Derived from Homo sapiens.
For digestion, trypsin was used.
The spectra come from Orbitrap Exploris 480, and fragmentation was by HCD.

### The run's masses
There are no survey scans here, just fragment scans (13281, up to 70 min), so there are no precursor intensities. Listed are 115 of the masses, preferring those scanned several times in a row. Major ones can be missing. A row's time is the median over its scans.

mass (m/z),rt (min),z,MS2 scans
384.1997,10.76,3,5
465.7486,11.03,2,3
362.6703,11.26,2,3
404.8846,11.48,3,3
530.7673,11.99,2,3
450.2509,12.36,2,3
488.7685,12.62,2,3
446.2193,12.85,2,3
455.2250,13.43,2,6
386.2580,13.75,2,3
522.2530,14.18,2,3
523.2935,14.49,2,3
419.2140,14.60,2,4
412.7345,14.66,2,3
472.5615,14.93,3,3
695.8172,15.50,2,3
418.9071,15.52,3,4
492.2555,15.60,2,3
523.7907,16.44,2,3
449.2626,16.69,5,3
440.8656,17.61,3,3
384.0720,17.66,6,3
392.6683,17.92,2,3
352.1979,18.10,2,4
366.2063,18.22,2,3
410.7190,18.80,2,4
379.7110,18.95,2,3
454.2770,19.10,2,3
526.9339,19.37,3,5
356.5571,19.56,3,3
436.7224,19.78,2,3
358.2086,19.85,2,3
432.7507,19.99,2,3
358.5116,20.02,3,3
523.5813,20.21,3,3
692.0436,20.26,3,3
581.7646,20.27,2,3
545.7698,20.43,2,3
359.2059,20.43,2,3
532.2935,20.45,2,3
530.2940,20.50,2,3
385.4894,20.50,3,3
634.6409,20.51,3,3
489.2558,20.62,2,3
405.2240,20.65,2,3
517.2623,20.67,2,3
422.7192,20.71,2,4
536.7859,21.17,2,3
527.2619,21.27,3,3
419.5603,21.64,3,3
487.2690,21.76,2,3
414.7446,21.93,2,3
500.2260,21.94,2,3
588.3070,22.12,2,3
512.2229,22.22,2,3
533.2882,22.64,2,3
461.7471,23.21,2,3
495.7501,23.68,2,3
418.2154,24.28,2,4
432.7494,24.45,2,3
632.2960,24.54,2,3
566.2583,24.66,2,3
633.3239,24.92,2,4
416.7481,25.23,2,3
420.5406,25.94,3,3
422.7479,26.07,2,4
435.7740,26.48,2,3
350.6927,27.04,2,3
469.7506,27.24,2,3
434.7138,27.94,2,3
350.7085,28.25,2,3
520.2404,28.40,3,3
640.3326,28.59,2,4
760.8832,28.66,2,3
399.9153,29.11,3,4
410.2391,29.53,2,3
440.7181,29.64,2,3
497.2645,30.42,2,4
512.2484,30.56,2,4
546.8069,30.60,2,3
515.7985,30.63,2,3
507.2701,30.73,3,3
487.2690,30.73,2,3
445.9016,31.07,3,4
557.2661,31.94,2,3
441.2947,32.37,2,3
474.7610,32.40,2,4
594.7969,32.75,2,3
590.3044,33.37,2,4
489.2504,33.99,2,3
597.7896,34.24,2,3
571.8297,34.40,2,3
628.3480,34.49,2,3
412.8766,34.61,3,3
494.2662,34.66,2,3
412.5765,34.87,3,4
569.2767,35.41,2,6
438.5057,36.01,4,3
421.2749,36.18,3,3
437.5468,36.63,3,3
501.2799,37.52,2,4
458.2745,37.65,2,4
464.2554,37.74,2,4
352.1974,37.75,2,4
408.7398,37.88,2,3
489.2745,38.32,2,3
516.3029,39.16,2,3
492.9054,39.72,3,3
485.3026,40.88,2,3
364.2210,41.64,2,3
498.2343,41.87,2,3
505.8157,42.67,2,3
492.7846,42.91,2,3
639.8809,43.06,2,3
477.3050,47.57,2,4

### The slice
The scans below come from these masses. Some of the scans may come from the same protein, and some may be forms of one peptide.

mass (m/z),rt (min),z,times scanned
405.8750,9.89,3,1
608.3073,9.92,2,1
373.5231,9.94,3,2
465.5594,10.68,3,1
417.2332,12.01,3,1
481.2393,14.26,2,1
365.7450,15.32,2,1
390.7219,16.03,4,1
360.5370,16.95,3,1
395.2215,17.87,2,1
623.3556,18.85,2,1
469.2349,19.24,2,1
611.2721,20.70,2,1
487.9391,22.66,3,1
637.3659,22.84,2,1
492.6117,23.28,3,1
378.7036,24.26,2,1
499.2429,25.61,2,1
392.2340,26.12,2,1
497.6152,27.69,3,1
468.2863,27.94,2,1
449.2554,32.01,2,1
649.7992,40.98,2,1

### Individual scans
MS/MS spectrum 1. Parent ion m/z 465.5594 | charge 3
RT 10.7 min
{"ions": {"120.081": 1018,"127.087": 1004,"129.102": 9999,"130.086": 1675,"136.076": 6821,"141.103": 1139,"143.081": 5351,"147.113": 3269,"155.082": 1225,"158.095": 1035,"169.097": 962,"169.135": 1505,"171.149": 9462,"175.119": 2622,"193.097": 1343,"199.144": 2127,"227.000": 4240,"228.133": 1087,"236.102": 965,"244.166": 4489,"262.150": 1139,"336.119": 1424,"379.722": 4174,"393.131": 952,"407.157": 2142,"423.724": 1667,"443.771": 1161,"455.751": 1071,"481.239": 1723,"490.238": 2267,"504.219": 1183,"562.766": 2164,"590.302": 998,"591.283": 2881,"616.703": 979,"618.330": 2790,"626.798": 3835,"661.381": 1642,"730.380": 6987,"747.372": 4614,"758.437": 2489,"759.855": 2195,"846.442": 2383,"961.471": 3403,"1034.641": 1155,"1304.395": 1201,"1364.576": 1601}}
Top hit: AAAGYDVEKNNSR
Reliability: 0.99
From: Histone H1.4 (H1-4, P10412) (or a close relative)
Interpreted peaks:
175.119  y1
262.150  y2
490.238  y4
618.330  y5
747.372  y6
846.442  y7
423.724  y7^2
961.471  y8
481.239  y8^2
562.766  y9^2
591.283  y10^2
626.798  y11^2
143.081  b2
158.095  y1-NH3
336.119  int(GYD)
407.157  int(AGYD)
136.076  imm(Y)

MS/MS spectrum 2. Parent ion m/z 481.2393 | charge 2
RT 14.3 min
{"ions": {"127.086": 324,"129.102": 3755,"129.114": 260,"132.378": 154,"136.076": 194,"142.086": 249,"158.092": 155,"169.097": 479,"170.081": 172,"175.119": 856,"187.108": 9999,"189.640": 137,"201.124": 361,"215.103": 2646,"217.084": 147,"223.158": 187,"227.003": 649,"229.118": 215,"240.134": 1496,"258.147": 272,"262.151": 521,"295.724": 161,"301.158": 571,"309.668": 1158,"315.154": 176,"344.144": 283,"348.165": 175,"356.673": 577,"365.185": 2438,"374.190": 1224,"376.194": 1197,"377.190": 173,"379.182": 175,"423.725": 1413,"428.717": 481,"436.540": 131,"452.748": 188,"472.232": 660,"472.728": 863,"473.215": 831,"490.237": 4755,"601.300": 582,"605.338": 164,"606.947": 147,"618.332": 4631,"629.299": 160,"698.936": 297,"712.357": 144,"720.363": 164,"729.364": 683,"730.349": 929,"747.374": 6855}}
Relative to scan 1, this peptide measures about 433.19 Da lighter. Recurring here: that scan's y1, y2, y4, y5, y6 and y7^2.
Top hit: DVEKNNSR
Reliability: 0.99
From: Histone H1.4 (H1-4, P10412) (or a close relative)
Interpreted peaks:
175.119  y1
262.151  y2
376.194  y3
490.237  y4
618.332  y5
309.668  y5^2
747.374  y6
374.190  y6^2
423.725  y7^2
215.103  b2
344.144  b3
158.092  y1-NH3
473.215  y4-NH3
601.300  y5-NH3
301.158  y5-NH3^2
729.364  y6-H2O
730.349  y6-NH3
365.185  y6-H2O^2
187.108  a2
472.728  parent-NH3^2
201.124  int(VE-CO)
229.118  int(VE)
240.134  int(EK-H2O)
258.147  int(EK)
129.114  imm(R)

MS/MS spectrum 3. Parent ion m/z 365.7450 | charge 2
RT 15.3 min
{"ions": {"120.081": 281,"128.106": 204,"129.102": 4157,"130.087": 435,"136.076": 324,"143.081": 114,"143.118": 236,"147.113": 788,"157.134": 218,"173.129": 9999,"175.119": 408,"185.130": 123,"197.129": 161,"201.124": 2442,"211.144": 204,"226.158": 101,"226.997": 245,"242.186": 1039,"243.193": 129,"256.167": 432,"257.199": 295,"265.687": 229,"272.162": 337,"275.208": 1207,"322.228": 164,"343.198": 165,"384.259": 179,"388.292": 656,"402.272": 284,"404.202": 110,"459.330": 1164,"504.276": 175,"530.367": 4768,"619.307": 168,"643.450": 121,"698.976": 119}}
Top hit: SLAALKK
Reliability: 0.99
From: Histone H1.4 (H1-4, P10412) (or a close relative)
Interpreted peaks:
147.113  y1
275.208  y2
388.292  y3
459.330  y4
530.367  y5
265.687  y5^2
643.450  y6
322.228  y6^2
201.124  b2
272.162  b3
343.198  b4
129.102  y1-H2O
130.087  y1-NH3
257.199  y2-H2O
173.129  a2
143.081  int(AA)
157.134  int(LA-CO)
185.130  int(LA)
242.186  int(LK)
256.167  int(LAA)
384.259  int(AALK)

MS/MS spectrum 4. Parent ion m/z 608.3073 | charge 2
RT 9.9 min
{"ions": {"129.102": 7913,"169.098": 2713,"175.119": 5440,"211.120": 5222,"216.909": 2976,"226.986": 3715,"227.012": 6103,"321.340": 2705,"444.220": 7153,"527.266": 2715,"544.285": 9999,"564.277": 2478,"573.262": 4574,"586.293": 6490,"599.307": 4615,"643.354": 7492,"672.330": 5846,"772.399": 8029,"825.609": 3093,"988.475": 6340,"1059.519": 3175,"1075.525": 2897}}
Top hit: ARTDEVPAGGSR
Reliability: 0.90
From: Probable ATP-dependent RNA helicase DDX41 (DDX41, Q9UJV9)
Interpreted peaks:
175.119  y1
544.285  y6
643.354  y7
772.399  y8
988.475  y10
444.220  b4
573.262  b5
672.330  b6
564.277  y11-NH3^2
211.120  b2-NH3
599.307  parent-H2O^2
169.098  int(PA)

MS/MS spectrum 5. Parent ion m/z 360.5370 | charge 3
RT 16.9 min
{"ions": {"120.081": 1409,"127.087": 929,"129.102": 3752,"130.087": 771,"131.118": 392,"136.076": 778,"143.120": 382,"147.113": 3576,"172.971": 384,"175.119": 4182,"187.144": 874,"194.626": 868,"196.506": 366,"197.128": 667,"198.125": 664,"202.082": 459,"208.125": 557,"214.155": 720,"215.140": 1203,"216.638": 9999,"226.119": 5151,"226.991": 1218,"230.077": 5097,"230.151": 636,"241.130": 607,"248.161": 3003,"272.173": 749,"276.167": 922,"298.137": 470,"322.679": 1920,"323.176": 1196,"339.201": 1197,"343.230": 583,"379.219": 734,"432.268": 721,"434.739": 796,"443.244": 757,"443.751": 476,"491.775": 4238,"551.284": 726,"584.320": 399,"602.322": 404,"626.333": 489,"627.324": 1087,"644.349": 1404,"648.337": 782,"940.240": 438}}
Top hit: PPQIPDTRR
Reliability: 0.99
From: Chromatin modification-related protein MEAF6 (MEAF6, Q9HAF1)
Interpreted peaks:
175.119  y1
432.268  y3
216.638  y3^2
644.349  y5
322.679  y5^2
379.219  y6^2
443.244  y7^2
491.775  y8^2
323.176  b3
648.337  b6
208.125  y3-NH3^2
626.333  y5-H2O
627.324  y5-NH3
434.739  y7-NH3^2
198.125  int(PQ-CO)
226.119  int(PQ)
339.201  int(PQI)
551.284  int(PQIPD)

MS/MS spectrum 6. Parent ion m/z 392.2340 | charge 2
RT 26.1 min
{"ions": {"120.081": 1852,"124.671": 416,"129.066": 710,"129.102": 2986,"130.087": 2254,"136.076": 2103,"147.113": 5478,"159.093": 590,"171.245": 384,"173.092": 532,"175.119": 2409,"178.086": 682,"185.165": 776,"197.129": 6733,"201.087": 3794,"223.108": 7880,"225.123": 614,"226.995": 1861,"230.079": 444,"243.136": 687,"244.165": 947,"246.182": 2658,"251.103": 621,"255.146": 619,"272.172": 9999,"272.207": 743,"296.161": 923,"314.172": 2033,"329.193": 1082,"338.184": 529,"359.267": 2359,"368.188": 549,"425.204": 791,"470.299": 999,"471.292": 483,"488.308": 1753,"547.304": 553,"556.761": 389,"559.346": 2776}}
Top hit: [-18.0106]-ELAELVK
Reliability: 0.75
From: Chromatin modification-related protein MEAF6 (MEAF6, Q9HAF1) (or a close relative), if the peptide is right
Interpreted peaks:
147.113  y1
246.182  y2
359.267  y3
488.308  y4
559.346  y5
225.123  b2
296.161  b3
425.204  b4
129.102  y1-H2O
130.087  y1-NH3
470.299  y4-H2O
197.129  a2
314.172  int(LAE)

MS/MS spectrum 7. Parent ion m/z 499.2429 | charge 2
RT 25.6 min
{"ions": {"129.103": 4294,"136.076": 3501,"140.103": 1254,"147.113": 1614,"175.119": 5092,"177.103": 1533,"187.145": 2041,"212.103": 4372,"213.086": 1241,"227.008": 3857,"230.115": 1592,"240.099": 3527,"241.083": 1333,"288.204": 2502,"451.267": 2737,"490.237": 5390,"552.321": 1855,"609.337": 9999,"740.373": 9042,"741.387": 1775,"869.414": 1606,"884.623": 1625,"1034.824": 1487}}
Top hit: QEMGTYLR
Reliability: 0.99
From: Zinc finger MYND domain-containing protein 11 (ZMYND11, Q15326)
Interpreted peaks:
175.119  y1
288.204  y2
451.267  y3
552.321  y4
609.337  y5
740.373  y6
869.414  y7
240.099  b2-H2O
241.083  b2-NH3
230.115  a2
490.237  parent-H2O^2
136.076  imm(Y)

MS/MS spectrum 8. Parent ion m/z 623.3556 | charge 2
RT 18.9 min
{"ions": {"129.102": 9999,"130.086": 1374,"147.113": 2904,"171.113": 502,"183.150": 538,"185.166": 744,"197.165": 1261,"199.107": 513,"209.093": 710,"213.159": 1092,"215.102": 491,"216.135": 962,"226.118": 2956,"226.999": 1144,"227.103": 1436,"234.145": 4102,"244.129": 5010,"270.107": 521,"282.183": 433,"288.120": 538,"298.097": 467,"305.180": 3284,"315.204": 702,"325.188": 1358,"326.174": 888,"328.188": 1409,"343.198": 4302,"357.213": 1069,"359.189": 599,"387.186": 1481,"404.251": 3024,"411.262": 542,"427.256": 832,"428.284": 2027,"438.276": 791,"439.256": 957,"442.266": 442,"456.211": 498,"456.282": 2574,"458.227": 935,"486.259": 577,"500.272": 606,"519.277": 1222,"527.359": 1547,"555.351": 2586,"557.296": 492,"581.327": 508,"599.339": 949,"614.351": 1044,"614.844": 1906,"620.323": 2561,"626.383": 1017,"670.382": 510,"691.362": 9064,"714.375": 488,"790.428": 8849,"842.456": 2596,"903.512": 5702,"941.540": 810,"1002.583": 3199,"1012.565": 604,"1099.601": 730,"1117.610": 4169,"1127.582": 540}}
Top hit: KDVLVATDVASK
Reliability: 0.99
From: Probable ATP-dependent RNA helicase DDX41 (DDX41, Q9UJV9)
Interpreted peaks:
147.113  y1
234.145  y2
305.180  y3
404.251  y4
519.277  y5
620.323  y6
691.362  y7
790.428  y8
903.512  y9
1002.583  y10
1117.610  y11
244.129  b2
343.198  b3
456.282  b4
555.351  b5
626.383  b6
842.456  b8
941.540  b9
1012.565  b10
1099.601  b11
129.102  y1-H2O
130.086  y1-NH3
226.118  b2-H2O
227.103  b2-NH3
325.188  b3-H2O
326.174  b3-NH3
438.276  b4-H2O
439.256  b4-NH3
216.135  a2
315.204  a3
428.284  a4
527.359  a5
614.351  parent-H2O^2
614.844  parent-NH3^2
171.113  int(VA)
185.166  int(VL-CO)
213.159  int(VL)
215.102  int(DV)
270.107  int(ATD-H2O)
288.120  int(ATD)
328.188  int(DVL)
387.186  int(VATD)
427.256  int(DVLV)

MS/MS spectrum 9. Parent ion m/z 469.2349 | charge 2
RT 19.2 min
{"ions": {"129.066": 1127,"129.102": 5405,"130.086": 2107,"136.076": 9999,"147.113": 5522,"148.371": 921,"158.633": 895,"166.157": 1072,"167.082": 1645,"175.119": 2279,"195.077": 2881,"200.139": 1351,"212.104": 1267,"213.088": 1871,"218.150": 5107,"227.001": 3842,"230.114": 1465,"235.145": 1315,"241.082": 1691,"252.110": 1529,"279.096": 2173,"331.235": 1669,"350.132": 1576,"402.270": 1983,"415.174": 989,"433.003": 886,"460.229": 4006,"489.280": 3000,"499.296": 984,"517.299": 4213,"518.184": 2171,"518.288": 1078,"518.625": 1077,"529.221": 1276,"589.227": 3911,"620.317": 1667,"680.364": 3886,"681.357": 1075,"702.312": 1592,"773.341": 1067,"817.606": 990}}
Top hit: QEYDALAK
Reliability: 0.99
From: THO complex subunit 7 (THOC7, Q6I9Y2)
Interpreted peaks:
147.113  y1
218.150  y2
331.235  y3
402.270  y4
517.299  y5
680.364  y6
129.102  y1-H2O
130.086  y1-NH3
200.139  y2-H2O
241.082  b2-NH3
518.184  b4-H2O
589.227  b5-H2O
702.312  b6-H2O
773.341  b7-H2O
230.114  a2
460.229  parent-H2O^2
279.096  int(YD)
136.076  imm(Y)

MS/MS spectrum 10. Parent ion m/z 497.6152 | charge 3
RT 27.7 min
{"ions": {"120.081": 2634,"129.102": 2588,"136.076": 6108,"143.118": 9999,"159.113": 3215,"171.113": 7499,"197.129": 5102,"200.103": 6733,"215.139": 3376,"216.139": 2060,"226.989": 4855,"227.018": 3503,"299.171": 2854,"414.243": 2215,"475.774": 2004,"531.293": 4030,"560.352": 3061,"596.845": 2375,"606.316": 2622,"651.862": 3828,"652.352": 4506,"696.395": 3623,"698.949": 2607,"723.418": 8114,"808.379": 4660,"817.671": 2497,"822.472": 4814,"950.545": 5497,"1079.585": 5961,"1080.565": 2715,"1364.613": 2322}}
Top hit: VAQLEQVYIRGSK
Reliability: 0.99
From: Small nuclear ribonucleoprotein Sm D3 (SNRPD3, P62318)
Interpreted peaks:
560.352  y5
723.418  y6
822.472  y7
950.545  y8
475.774  y8^2
1079.585  y9
596.845  y10^2
696.395  y12^2
171.113  b2
299.171  b3
129.102  y1-H2O
531.293  y9-H2O^2
651.862  y11-H2O^2
652.352  y11-NH3^2
143.118  a2
200.103  int(AQ)
136.076  imm(Y)

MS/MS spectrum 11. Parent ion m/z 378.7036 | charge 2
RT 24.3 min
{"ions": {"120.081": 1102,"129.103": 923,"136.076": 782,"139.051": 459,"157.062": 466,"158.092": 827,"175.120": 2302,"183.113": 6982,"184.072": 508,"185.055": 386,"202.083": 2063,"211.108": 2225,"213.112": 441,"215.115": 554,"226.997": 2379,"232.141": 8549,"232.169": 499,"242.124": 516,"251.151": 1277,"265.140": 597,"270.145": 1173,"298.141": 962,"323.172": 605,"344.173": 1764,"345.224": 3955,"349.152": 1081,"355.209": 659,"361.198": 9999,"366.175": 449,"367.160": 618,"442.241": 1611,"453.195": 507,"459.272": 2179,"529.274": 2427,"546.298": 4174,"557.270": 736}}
Top hit: [-17.0265]-QVSNIGR
Reliability: 0.99
From: Probable ATP-dependent RNA helicase DDX41 (DDX41, Q9UJV9)
Interpreted peaks:
175.120  y1
232.141  y2
345.224  y3
459.272  y4
546.298  y5
211.108  b2
298.141  b3
158.092  y1-NH3
215.115  y2-NH3
442.241  y4-NH3
529.274  y5-NH3
265.140  y5-NH3^2
183.113  a2
270.145  a3
184.072  int(SN-H2O)
202.083  int(SN)

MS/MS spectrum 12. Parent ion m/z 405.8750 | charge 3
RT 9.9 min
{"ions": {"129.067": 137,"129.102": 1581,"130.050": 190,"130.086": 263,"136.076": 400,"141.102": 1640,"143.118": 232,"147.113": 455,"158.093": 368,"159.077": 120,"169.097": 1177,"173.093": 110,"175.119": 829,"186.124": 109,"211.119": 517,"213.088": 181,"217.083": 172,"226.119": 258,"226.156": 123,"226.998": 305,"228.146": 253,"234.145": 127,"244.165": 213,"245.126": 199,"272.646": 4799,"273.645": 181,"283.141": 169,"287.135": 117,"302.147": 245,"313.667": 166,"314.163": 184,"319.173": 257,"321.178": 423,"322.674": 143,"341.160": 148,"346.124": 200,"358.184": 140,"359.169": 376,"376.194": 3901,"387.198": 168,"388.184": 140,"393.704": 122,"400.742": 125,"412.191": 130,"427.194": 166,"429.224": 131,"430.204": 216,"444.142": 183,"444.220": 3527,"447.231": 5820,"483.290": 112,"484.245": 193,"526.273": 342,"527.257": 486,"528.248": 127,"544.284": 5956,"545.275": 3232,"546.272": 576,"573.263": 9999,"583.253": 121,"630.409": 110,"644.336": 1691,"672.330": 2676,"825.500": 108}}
Same neutral mass as scan 4, at another charge and at about the same time. The peaks in common include scan 4's b4, b5, b6, y1 and y6.
Top hit: ARTDEVPAGGSR
Reliability: 0.99
From: Probable ATP-dependent RNA helicase DDX41 (DDX41, Q9UJV9)
Interpreted peaks:
175.119  y1
319.173  y3
376.194  y4
447.231  y5
544.284  y6
272.646  y6^2
228.146  b2
444.220  b4
573.263  b5
287.135  b5^2
672.330  b6
158.093  y1-NH3
245.126  y2-NH3
302.147  y3-NH3
358.184  y4-H2O
359.169  y4-NH3
429.224  y5-H2O
430.204  y5-NH3
526.273  y6-H2O
527.257  y6-NH3
313.667  y7-NH3^2
211.119  b2-NH3
427.194  b4-NH3
644.336  a6
129.067  int(AG)
141.102  int(PA-CO)
169.097  int(PA)
217.083  int(TD)
226.119  int(PAG)
283.141  int(PAGG)
346.124  int(TDE)

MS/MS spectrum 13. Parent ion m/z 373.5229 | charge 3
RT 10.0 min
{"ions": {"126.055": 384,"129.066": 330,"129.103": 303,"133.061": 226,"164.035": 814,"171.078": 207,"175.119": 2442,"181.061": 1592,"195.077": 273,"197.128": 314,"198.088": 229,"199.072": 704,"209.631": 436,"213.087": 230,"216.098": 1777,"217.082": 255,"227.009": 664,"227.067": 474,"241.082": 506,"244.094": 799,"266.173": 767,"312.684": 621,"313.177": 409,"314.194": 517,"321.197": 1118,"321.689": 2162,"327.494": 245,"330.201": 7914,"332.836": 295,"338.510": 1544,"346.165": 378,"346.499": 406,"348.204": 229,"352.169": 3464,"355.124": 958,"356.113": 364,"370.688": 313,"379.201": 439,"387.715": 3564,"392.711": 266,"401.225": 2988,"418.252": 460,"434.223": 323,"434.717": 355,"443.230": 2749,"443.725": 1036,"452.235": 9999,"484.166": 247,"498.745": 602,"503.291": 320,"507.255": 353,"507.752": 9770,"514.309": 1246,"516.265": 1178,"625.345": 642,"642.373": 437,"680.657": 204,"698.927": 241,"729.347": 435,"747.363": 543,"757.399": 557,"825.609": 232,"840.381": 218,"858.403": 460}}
Top hit: SQEDQLSRR
Reliability: 0.99
From: Charged multivesicular body protein 1a (CHMP1A, Q9HD42)
Interpreted peaks:
175.119  y1
418.252  y3
209.631  y3^2
266.173  y4^2
330.201  y5^2
387.715  y6^2
452.235  y7^2
516.265  y8^2
216.098  b2
314.194  y2-NH3
401.225  y3-NH3
514.309  y4-NH3
642.373  y5-NH3
321.197  y5-H2O^2
321.689  y5-NH3^2
757.399  y6-NH3
379.201  y6-NH3^2
443.230  y7-H2O^2
443.725  y7-NH3^2
507.255  y8-H2O^2
507.752  y8-NH3^2
198.088  b2-H2O
199.072  b2-NH3
244.094  int(DQ)

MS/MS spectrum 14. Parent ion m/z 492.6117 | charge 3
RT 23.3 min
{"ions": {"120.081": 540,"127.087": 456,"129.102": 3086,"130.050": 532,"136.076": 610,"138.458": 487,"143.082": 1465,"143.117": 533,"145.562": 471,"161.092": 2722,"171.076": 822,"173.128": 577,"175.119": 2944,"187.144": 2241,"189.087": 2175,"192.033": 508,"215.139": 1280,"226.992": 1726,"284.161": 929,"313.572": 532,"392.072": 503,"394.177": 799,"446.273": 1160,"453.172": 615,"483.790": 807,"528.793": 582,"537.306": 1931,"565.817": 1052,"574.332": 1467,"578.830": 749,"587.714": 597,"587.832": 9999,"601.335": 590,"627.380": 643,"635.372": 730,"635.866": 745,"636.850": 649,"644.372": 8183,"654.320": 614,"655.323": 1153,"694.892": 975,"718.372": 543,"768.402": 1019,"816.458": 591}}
Top hit: STITSR[+14.0157]EIQTAVR
Reliability: 0.85
From: Histone H2B type 1-J (H2BC11, P06899) (or a close relative)
Interpreted peaks:
175.119  y1
446.273  y4
574.332  y5
816.458  y7
537.306  y9^2
587.832  y10^2
644.372  y11^2
694.892  y12^2
189.087  b2
528.793  y9-NH3^2
578.830  y10-H2O^2
635.372  y11-H2O^2
635.866  y11-NH3^2
171.076  b2-H2O
284.161  b3-H2O
161.092  a2
187.144  int(TI-CO)
215.139  int(TI)

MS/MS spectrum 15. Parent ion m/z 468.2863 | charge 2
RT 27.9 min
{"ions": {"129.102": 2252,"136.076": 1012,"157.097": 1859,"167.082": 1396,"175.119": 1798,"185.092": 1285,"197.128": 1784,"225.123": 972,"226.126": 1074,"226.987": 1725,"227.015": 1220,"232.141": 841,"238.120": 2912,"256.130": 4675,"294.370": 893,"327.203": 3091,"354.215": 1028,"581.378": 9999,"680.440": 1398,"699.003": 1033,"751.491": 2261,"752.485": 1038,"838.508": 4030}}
Top hit: PSAVPLPVR
Reliability: 0.99
From: Small ribosomal subunit protein mS35 (MRPS35, P82673)
Interpreted peaks:
175.119  y1
581.378  y5
680.440  y6
751.491  y7
838.508  y8
185.092  b2
256.130  b3
354.215  y3-NH3
167.082  b2-H2O
238.120  b3-H2O
157.097  a2
197.128  int(VP)

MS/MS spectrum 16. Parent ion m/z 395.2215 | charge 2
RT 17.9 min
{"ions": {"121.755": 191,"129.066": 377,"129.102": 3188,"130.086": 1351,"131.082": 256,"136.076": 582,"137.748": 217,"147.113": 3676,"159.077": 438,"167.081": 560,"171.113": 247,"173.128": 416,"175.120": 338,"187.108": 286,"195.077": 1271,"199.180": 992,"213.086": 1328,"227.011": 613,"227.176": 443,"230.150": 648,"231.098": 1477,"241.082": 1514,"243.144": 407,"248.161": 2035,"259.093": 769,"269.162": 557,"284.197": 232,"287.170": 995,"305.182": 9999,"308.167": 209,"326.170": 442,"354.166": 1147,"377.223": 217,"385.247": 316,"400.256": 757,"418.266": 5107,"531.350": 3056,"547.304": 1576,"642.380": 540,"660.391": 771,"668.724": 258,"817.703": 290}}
Top hit: EELLGTK
Reliability: 0.99
From: Small ribosomal subunit protein mS35 (MRPS35, P82673)
Interpreted peaks:
147.113  y1
248.161  y2
305.182  y3
418.266  y4
531.350  y5
660.391  y6
259.093  b2
129.102  y1-H2O
130.086  y1-NH3
230.150  y2-H2O
287.170  y3-H2O
400.256  y4-H2O
642.380  y6-H2O
241.082  b2-H2O
354.166  b3-H2O
231.098  a2
131.082  int(GT-CO)
159.077  int(GT)
171.113  int(LG)
199.180  int(LL-CO)
227.176  int(LL)
284.197  int(LLG)
385.247  int(LLGT)

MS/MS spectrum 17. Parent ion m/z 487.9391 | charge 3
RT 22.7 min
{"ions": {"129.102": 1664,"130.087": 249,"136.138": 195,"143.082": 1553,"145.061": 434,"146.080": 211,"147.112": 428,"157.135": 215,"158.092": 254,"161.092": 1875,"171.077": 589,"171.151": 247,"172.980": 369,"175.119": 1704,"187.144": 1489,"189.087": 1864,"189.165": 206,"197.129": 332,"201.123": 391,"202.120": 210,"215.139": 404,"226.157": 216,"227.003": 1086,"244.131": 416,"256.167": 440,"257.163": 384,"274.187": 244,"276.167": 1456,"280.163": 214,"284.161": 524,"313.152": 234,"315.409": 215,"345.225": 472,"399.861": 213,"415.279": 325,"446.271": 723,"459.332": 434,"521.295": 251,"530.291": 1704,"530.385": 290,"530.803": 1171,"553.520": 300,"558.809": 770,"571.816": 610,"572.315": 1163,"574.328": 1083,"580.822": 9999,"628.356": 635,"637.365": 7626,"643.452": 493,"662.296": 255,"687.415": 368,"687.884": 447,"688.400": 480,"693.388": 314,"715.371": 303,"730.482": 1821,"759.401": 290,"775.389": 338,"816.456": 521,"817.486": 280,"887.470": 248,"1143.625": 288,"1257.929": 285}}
Relative to scan 14, this peptide measures about 14.02 Da lighter. Shared peaks include scan 14's b2, y1, y4, y5 and y7. Moved by the same mass, divided by the ion's charge: scan 14's y10^2 to 580.822, y11^2 to 637.365, y12^2 to 687.884.
Top hit: STITSREIQTAVR
Reliability: 0.99
From: Histone H2B type 1-J (H2BC11, P06899) (or a close relative)
Interpreted peaks:
175.119  y1
274.187  y2
345.225  y3
446.271  y4
574.328  y5
687.415  y6
816.456  y7
580.822  y10^2
637.365  y11^2
687.884  y12^2
189.087  b2
775.389  b7
158.092  y1-NH3
257.163  y2-NH3
521.295  y9-H2O^2
571.816  y10-H2O^2
572.315  y10-NH3^2
628.356  y11-H2O^2
171.077  b2-H2O
284.161  b3-H2O
161.092  a2
187.144  int(TI-CO)
197.129  int(TI-H2O)
215.139  int(TI)

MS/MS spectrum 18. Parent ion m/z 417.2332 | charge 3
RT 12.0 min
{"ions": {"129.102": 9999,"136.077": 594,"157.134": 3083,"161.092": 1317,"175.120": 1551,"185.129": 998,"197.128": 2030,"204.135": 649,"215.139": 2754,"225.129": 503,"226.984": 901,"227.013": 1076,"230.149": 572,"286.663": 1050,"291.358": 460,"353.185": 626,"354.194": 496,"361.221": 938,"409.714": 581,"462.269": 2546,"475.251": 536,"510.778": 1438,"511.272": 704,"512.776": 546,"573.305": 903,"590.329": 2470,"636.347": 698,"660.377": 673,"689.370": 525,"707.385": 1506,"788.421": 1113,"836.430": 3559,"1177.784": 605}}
Top hit: TKAIEAFREGK
Reliability: 0.99
From: Probable ATP-dependent RNA helicase DDX41 (DDX41, Q9UJV9)
Interpreted peaks:
204.135  y2
636.347  y5
707.385  y6
354.194  y6^2
836.430  y7
475.251  y8^2
510.778  y9^2
230.149  b2
129.102  y1-H2O
689.370  y6-H2O
409.714  y7-H2O^2

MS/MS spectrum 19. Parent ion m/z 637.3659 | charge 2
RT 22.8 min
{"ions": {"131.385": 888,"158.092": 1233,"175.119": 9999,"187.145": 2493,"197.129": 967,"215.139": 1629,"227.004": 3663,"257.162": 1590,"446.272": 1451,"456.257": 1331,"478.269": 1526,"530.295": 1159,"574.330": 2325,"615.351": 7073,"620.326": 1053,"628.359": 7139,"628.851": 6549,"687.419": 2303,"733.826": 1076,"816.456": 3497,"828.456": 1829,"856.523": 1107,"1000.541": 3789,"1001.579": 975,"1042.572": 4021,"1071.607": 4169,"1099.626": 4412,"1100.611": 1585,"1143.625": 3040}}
Against scan 17, the neutral mass is about 188.08 Da lighter. Shared peaks include that scan's y1, y4, y5, y6 and y7.
Top hit: ITSREIQTAVR
Reliability: 0.99
From: Histone H2B type 1-J (H2BC11, P06899) (or a close relative)
Interpreted peaks:
175.119  y1
446.272  y4
574.330  y5
687.419  y6
816.456  y7
530.295  y9^2
215.139  b2
828.456  b7
1000.541  b9
158.092  y1-NH3
257.162  y2-NH3
478.269  y8-NH3^2
1042.572  y9-NH3
197.129  b2-H2O
187.145  a2
628.359  parent-H2O^2
628.851  parent-NH3^2

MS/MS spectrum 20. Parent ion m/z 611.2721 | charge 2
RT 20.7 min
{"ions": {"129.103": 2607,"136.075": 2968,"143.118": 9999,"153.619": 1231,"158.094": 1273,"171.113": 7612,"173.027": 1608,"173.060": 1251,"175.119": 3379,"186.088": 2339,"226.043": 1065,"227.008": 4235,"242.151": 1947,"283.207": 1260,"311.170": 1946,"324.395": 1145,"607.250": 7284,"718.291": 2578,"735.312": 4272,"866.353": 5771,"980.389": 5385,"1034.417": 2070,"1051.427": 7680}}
Top hit: AVANMQGEMDR
Reliability: 0.99
From: Zinc finger MYND domain-containing protein 11 (ZMYND11, Q15326)
Interpreted peaks:
175.119  y1
607.250  y5
735.312  y6
866.353  y7
980.389  y8
1051.427  y9
171.113  b2
242.151  b3
158.094  y1-NH3
718.291  y6-NH3
1034.417  y9-NH3
143.118  a2
186.088  int(AN)

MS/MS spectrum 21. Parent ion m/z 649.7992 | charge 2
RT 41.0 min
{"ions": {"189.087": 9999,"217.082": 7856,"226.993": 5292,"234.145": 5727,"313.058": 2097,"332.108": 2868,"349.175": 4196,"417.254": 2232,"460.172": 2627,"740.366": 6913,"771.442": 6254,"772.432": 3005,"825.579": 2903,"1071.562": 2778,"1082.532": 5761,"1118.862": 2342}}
Top hit: SEDQVFMIDSK
Reliability: 0.99
From: Semaphorin-3C (SEMA3C, Q99985)
Interpreted peaks:
234.145  y2
349.175  y3
740.366  y6
1082.532  y9
217.082  b2
332.108  b3
460.172  b4
189.087  a2

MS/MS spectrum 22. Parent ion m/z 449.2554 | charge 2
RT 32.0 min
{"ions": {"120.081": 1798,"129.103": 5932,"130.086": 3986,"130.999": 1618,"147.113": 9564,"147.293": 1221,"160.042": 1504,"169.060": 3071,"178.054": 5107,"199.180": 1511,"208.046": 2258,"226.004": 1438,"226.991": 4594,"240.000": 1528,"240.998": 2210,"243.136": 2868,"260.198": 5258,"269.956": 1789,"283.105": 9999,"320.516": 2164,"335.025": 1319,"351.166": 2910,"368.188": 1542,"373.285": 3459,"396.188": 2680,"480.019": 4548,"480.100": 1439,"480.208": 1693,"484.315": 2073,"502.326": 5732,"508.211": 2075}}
Top hit: [-18.0106]-EGNLELLK
Reliability: 0.75
From: Small ribosomal subunit protein mS35 (MRPS35, P82673), if the peptide is right
Interpreted peaks:
147.113  y1
260.198  y2
373.285  y3
502.326  y4
169.060  b2
283.105  b3
396.188  b4
129.103  y1-H2O
130.086  y1-NH3
484.315  y4-H2O
508.211  b5-NH3
243.136  int(LE)

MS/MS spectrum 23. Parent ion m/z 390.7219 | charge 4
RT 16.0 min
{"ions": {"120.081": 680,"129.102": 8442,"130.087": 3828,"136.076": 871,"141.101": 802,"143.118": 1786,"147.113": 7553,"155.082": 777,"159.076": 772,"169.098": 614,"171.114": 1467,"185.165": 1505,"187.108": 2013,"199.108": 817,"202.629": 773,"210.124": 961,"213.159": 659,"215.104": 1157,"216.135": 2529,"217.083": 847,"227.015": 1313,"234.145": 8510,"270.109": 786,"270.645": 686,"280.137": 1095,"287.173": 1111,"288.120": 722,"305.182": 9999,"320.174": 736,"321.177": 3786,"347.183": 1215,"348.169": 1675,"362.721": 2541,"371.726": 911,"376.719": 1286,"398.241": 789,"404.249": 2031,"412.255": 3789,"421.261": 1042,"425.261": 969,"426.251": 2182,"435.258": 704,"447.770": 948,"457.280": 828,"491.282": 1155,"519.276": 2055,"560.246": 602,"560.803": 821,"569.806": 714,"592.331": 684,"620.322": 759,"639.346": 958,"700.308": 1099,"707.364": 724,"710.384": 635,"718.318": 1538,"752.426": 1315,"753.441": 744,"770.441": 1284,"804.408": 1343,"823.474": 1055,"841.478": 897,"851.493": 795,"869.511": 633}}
Relative to scan 8, this peptide measures about 314.16 Da heavier. Recurring here: scan 8's y1, y2, y3, y4, y5 and y6. Shifted by that mass: scan 8's b4 to 770.441 (b7 here), b5 to 869.511 (b8 here).
Top hit: EGKKDVLVATDVASK
Reliability: 0.99
From: Probable ATP-dependent RNA helicase DDX41 (DDX41, Q9UJV9)
Interpreted peaks:
147.113  y1
234.145  y2
305.182  y3
404.249  y4
202.629  y4^2
519.276  y5
620.322  y6
770.441  b7
869.511  b8
435.258  b8^2
129.102  y1-H2O
130.087  y1-NH3
216.135  y2-H2O
270.645  b5-H2O^2
639.346  b6-H2O
320.174  b6-H2O^2
752.426  b7-H2O
376.719  b7-H2O^2
851.493  b8-H2O
426.251  b8-H2O^2
569.806  b11-H2O^2
159.076  a2
287.173  a3
143.118  int(VA-CO)
171.114  int(VA)
185.165  int(VL-CO)
187.108  int(DV-CO)
213.159  int(VL)
215.104  int(DV)
217.083  int(TD)
270.109  int(ATD-H2O)
288.120  int(ATD)

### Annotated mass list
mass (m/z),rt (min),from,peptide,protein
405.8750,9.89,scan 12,ARTDEVPAGGSR,DDX41
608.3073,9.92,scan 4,ARTDEVPAGGSR,DDX41
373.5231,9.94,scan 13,SQEDQLSRR,CHMP1A
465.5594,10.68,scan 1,AAAGYDVEKNNSR,H1-4 (or a close relative)
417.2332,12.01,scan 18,TKAIEAFREGK,DDX41
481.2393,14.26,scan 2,DVEKNNSR,H1-4 (or a close relative)
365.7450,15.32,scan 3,SLAALKK,H1-4 (or a close relative)
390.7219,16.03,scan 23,EGKKDVLVATDVASK,DDX41
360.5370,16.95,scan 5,PPQIPDTRR,MEAF6
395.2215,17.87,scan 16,EELLGTK,MRPS35
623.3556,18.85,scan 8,KDVLVATDVASK,DDX41
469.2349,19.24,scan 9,QEYDALAK,THOC7
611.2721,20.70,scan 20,AVANMQGEMDR,ZMYND11
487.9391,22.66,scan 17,STITSREIQTAVR,H2BC11 (or a close relative)
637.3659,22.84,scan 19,ITSREIQTAVR,H2BC11 (or a close relative)
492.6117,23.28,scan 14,STITSR[+14.0157]EIQTAVR,H2BC11 (or a close relative)
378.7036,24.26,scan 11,[-17.0265]-QVSNIGR,DDX41
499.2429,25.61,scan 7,QEMGTYLR,ZMYND11
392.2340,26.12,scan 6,[-18.0106]-ELAELVK (uncertain),"MEAF6 (or a close relative), if the peptide is right"
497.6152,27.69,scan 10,VAQLEQVYIRGSK,SNRPD3
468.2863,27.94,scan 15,PSAVPLPVR,MRPS35
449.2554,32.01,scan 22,[-18.0106]-EGNLELLK (uncertain),"MRPS35, if the peptide is right"
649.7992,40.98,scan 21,SEDQVFMIDSK,SEMA3C

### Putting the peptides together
- Scans 1, 2 and 3: 3 peptides of Histone H1.4 (H1-4, P10412). These scans cover residues 58-64 and 67-79 of its 219 residues. Each could also come from a close relative.
- Scans 4, 8, 11, 12, 18 and 23: 5 peptides of Probable ATP-dependent RNA helicase DDX41 (DDX41, Q9UJV9). These scans cover residues 11-22, 472-494 and 605-611 of its 622 residues.
- Scans 7 and 20: 2 peptides of Zinc finger MYND domain-containing protein 11 (ZMYND11, Q15326). These scans cover residues 156-163 and 516-526 of its 602 residues.
- Scans 14, 17 and 19: 2 peptides of Histone H2B type 1-J (H2BC11, P06899). These scans cover residues 88-100 of its 126 residues. Each could also come from a close relative.
- Scans 15 and 16: 2 peptides of Small ribosomal subunit protein mS35 (MRPS35, P82673). These scans cover residues 78-86 and 281-287 of its 323 residues. Scan 22 may belong here too.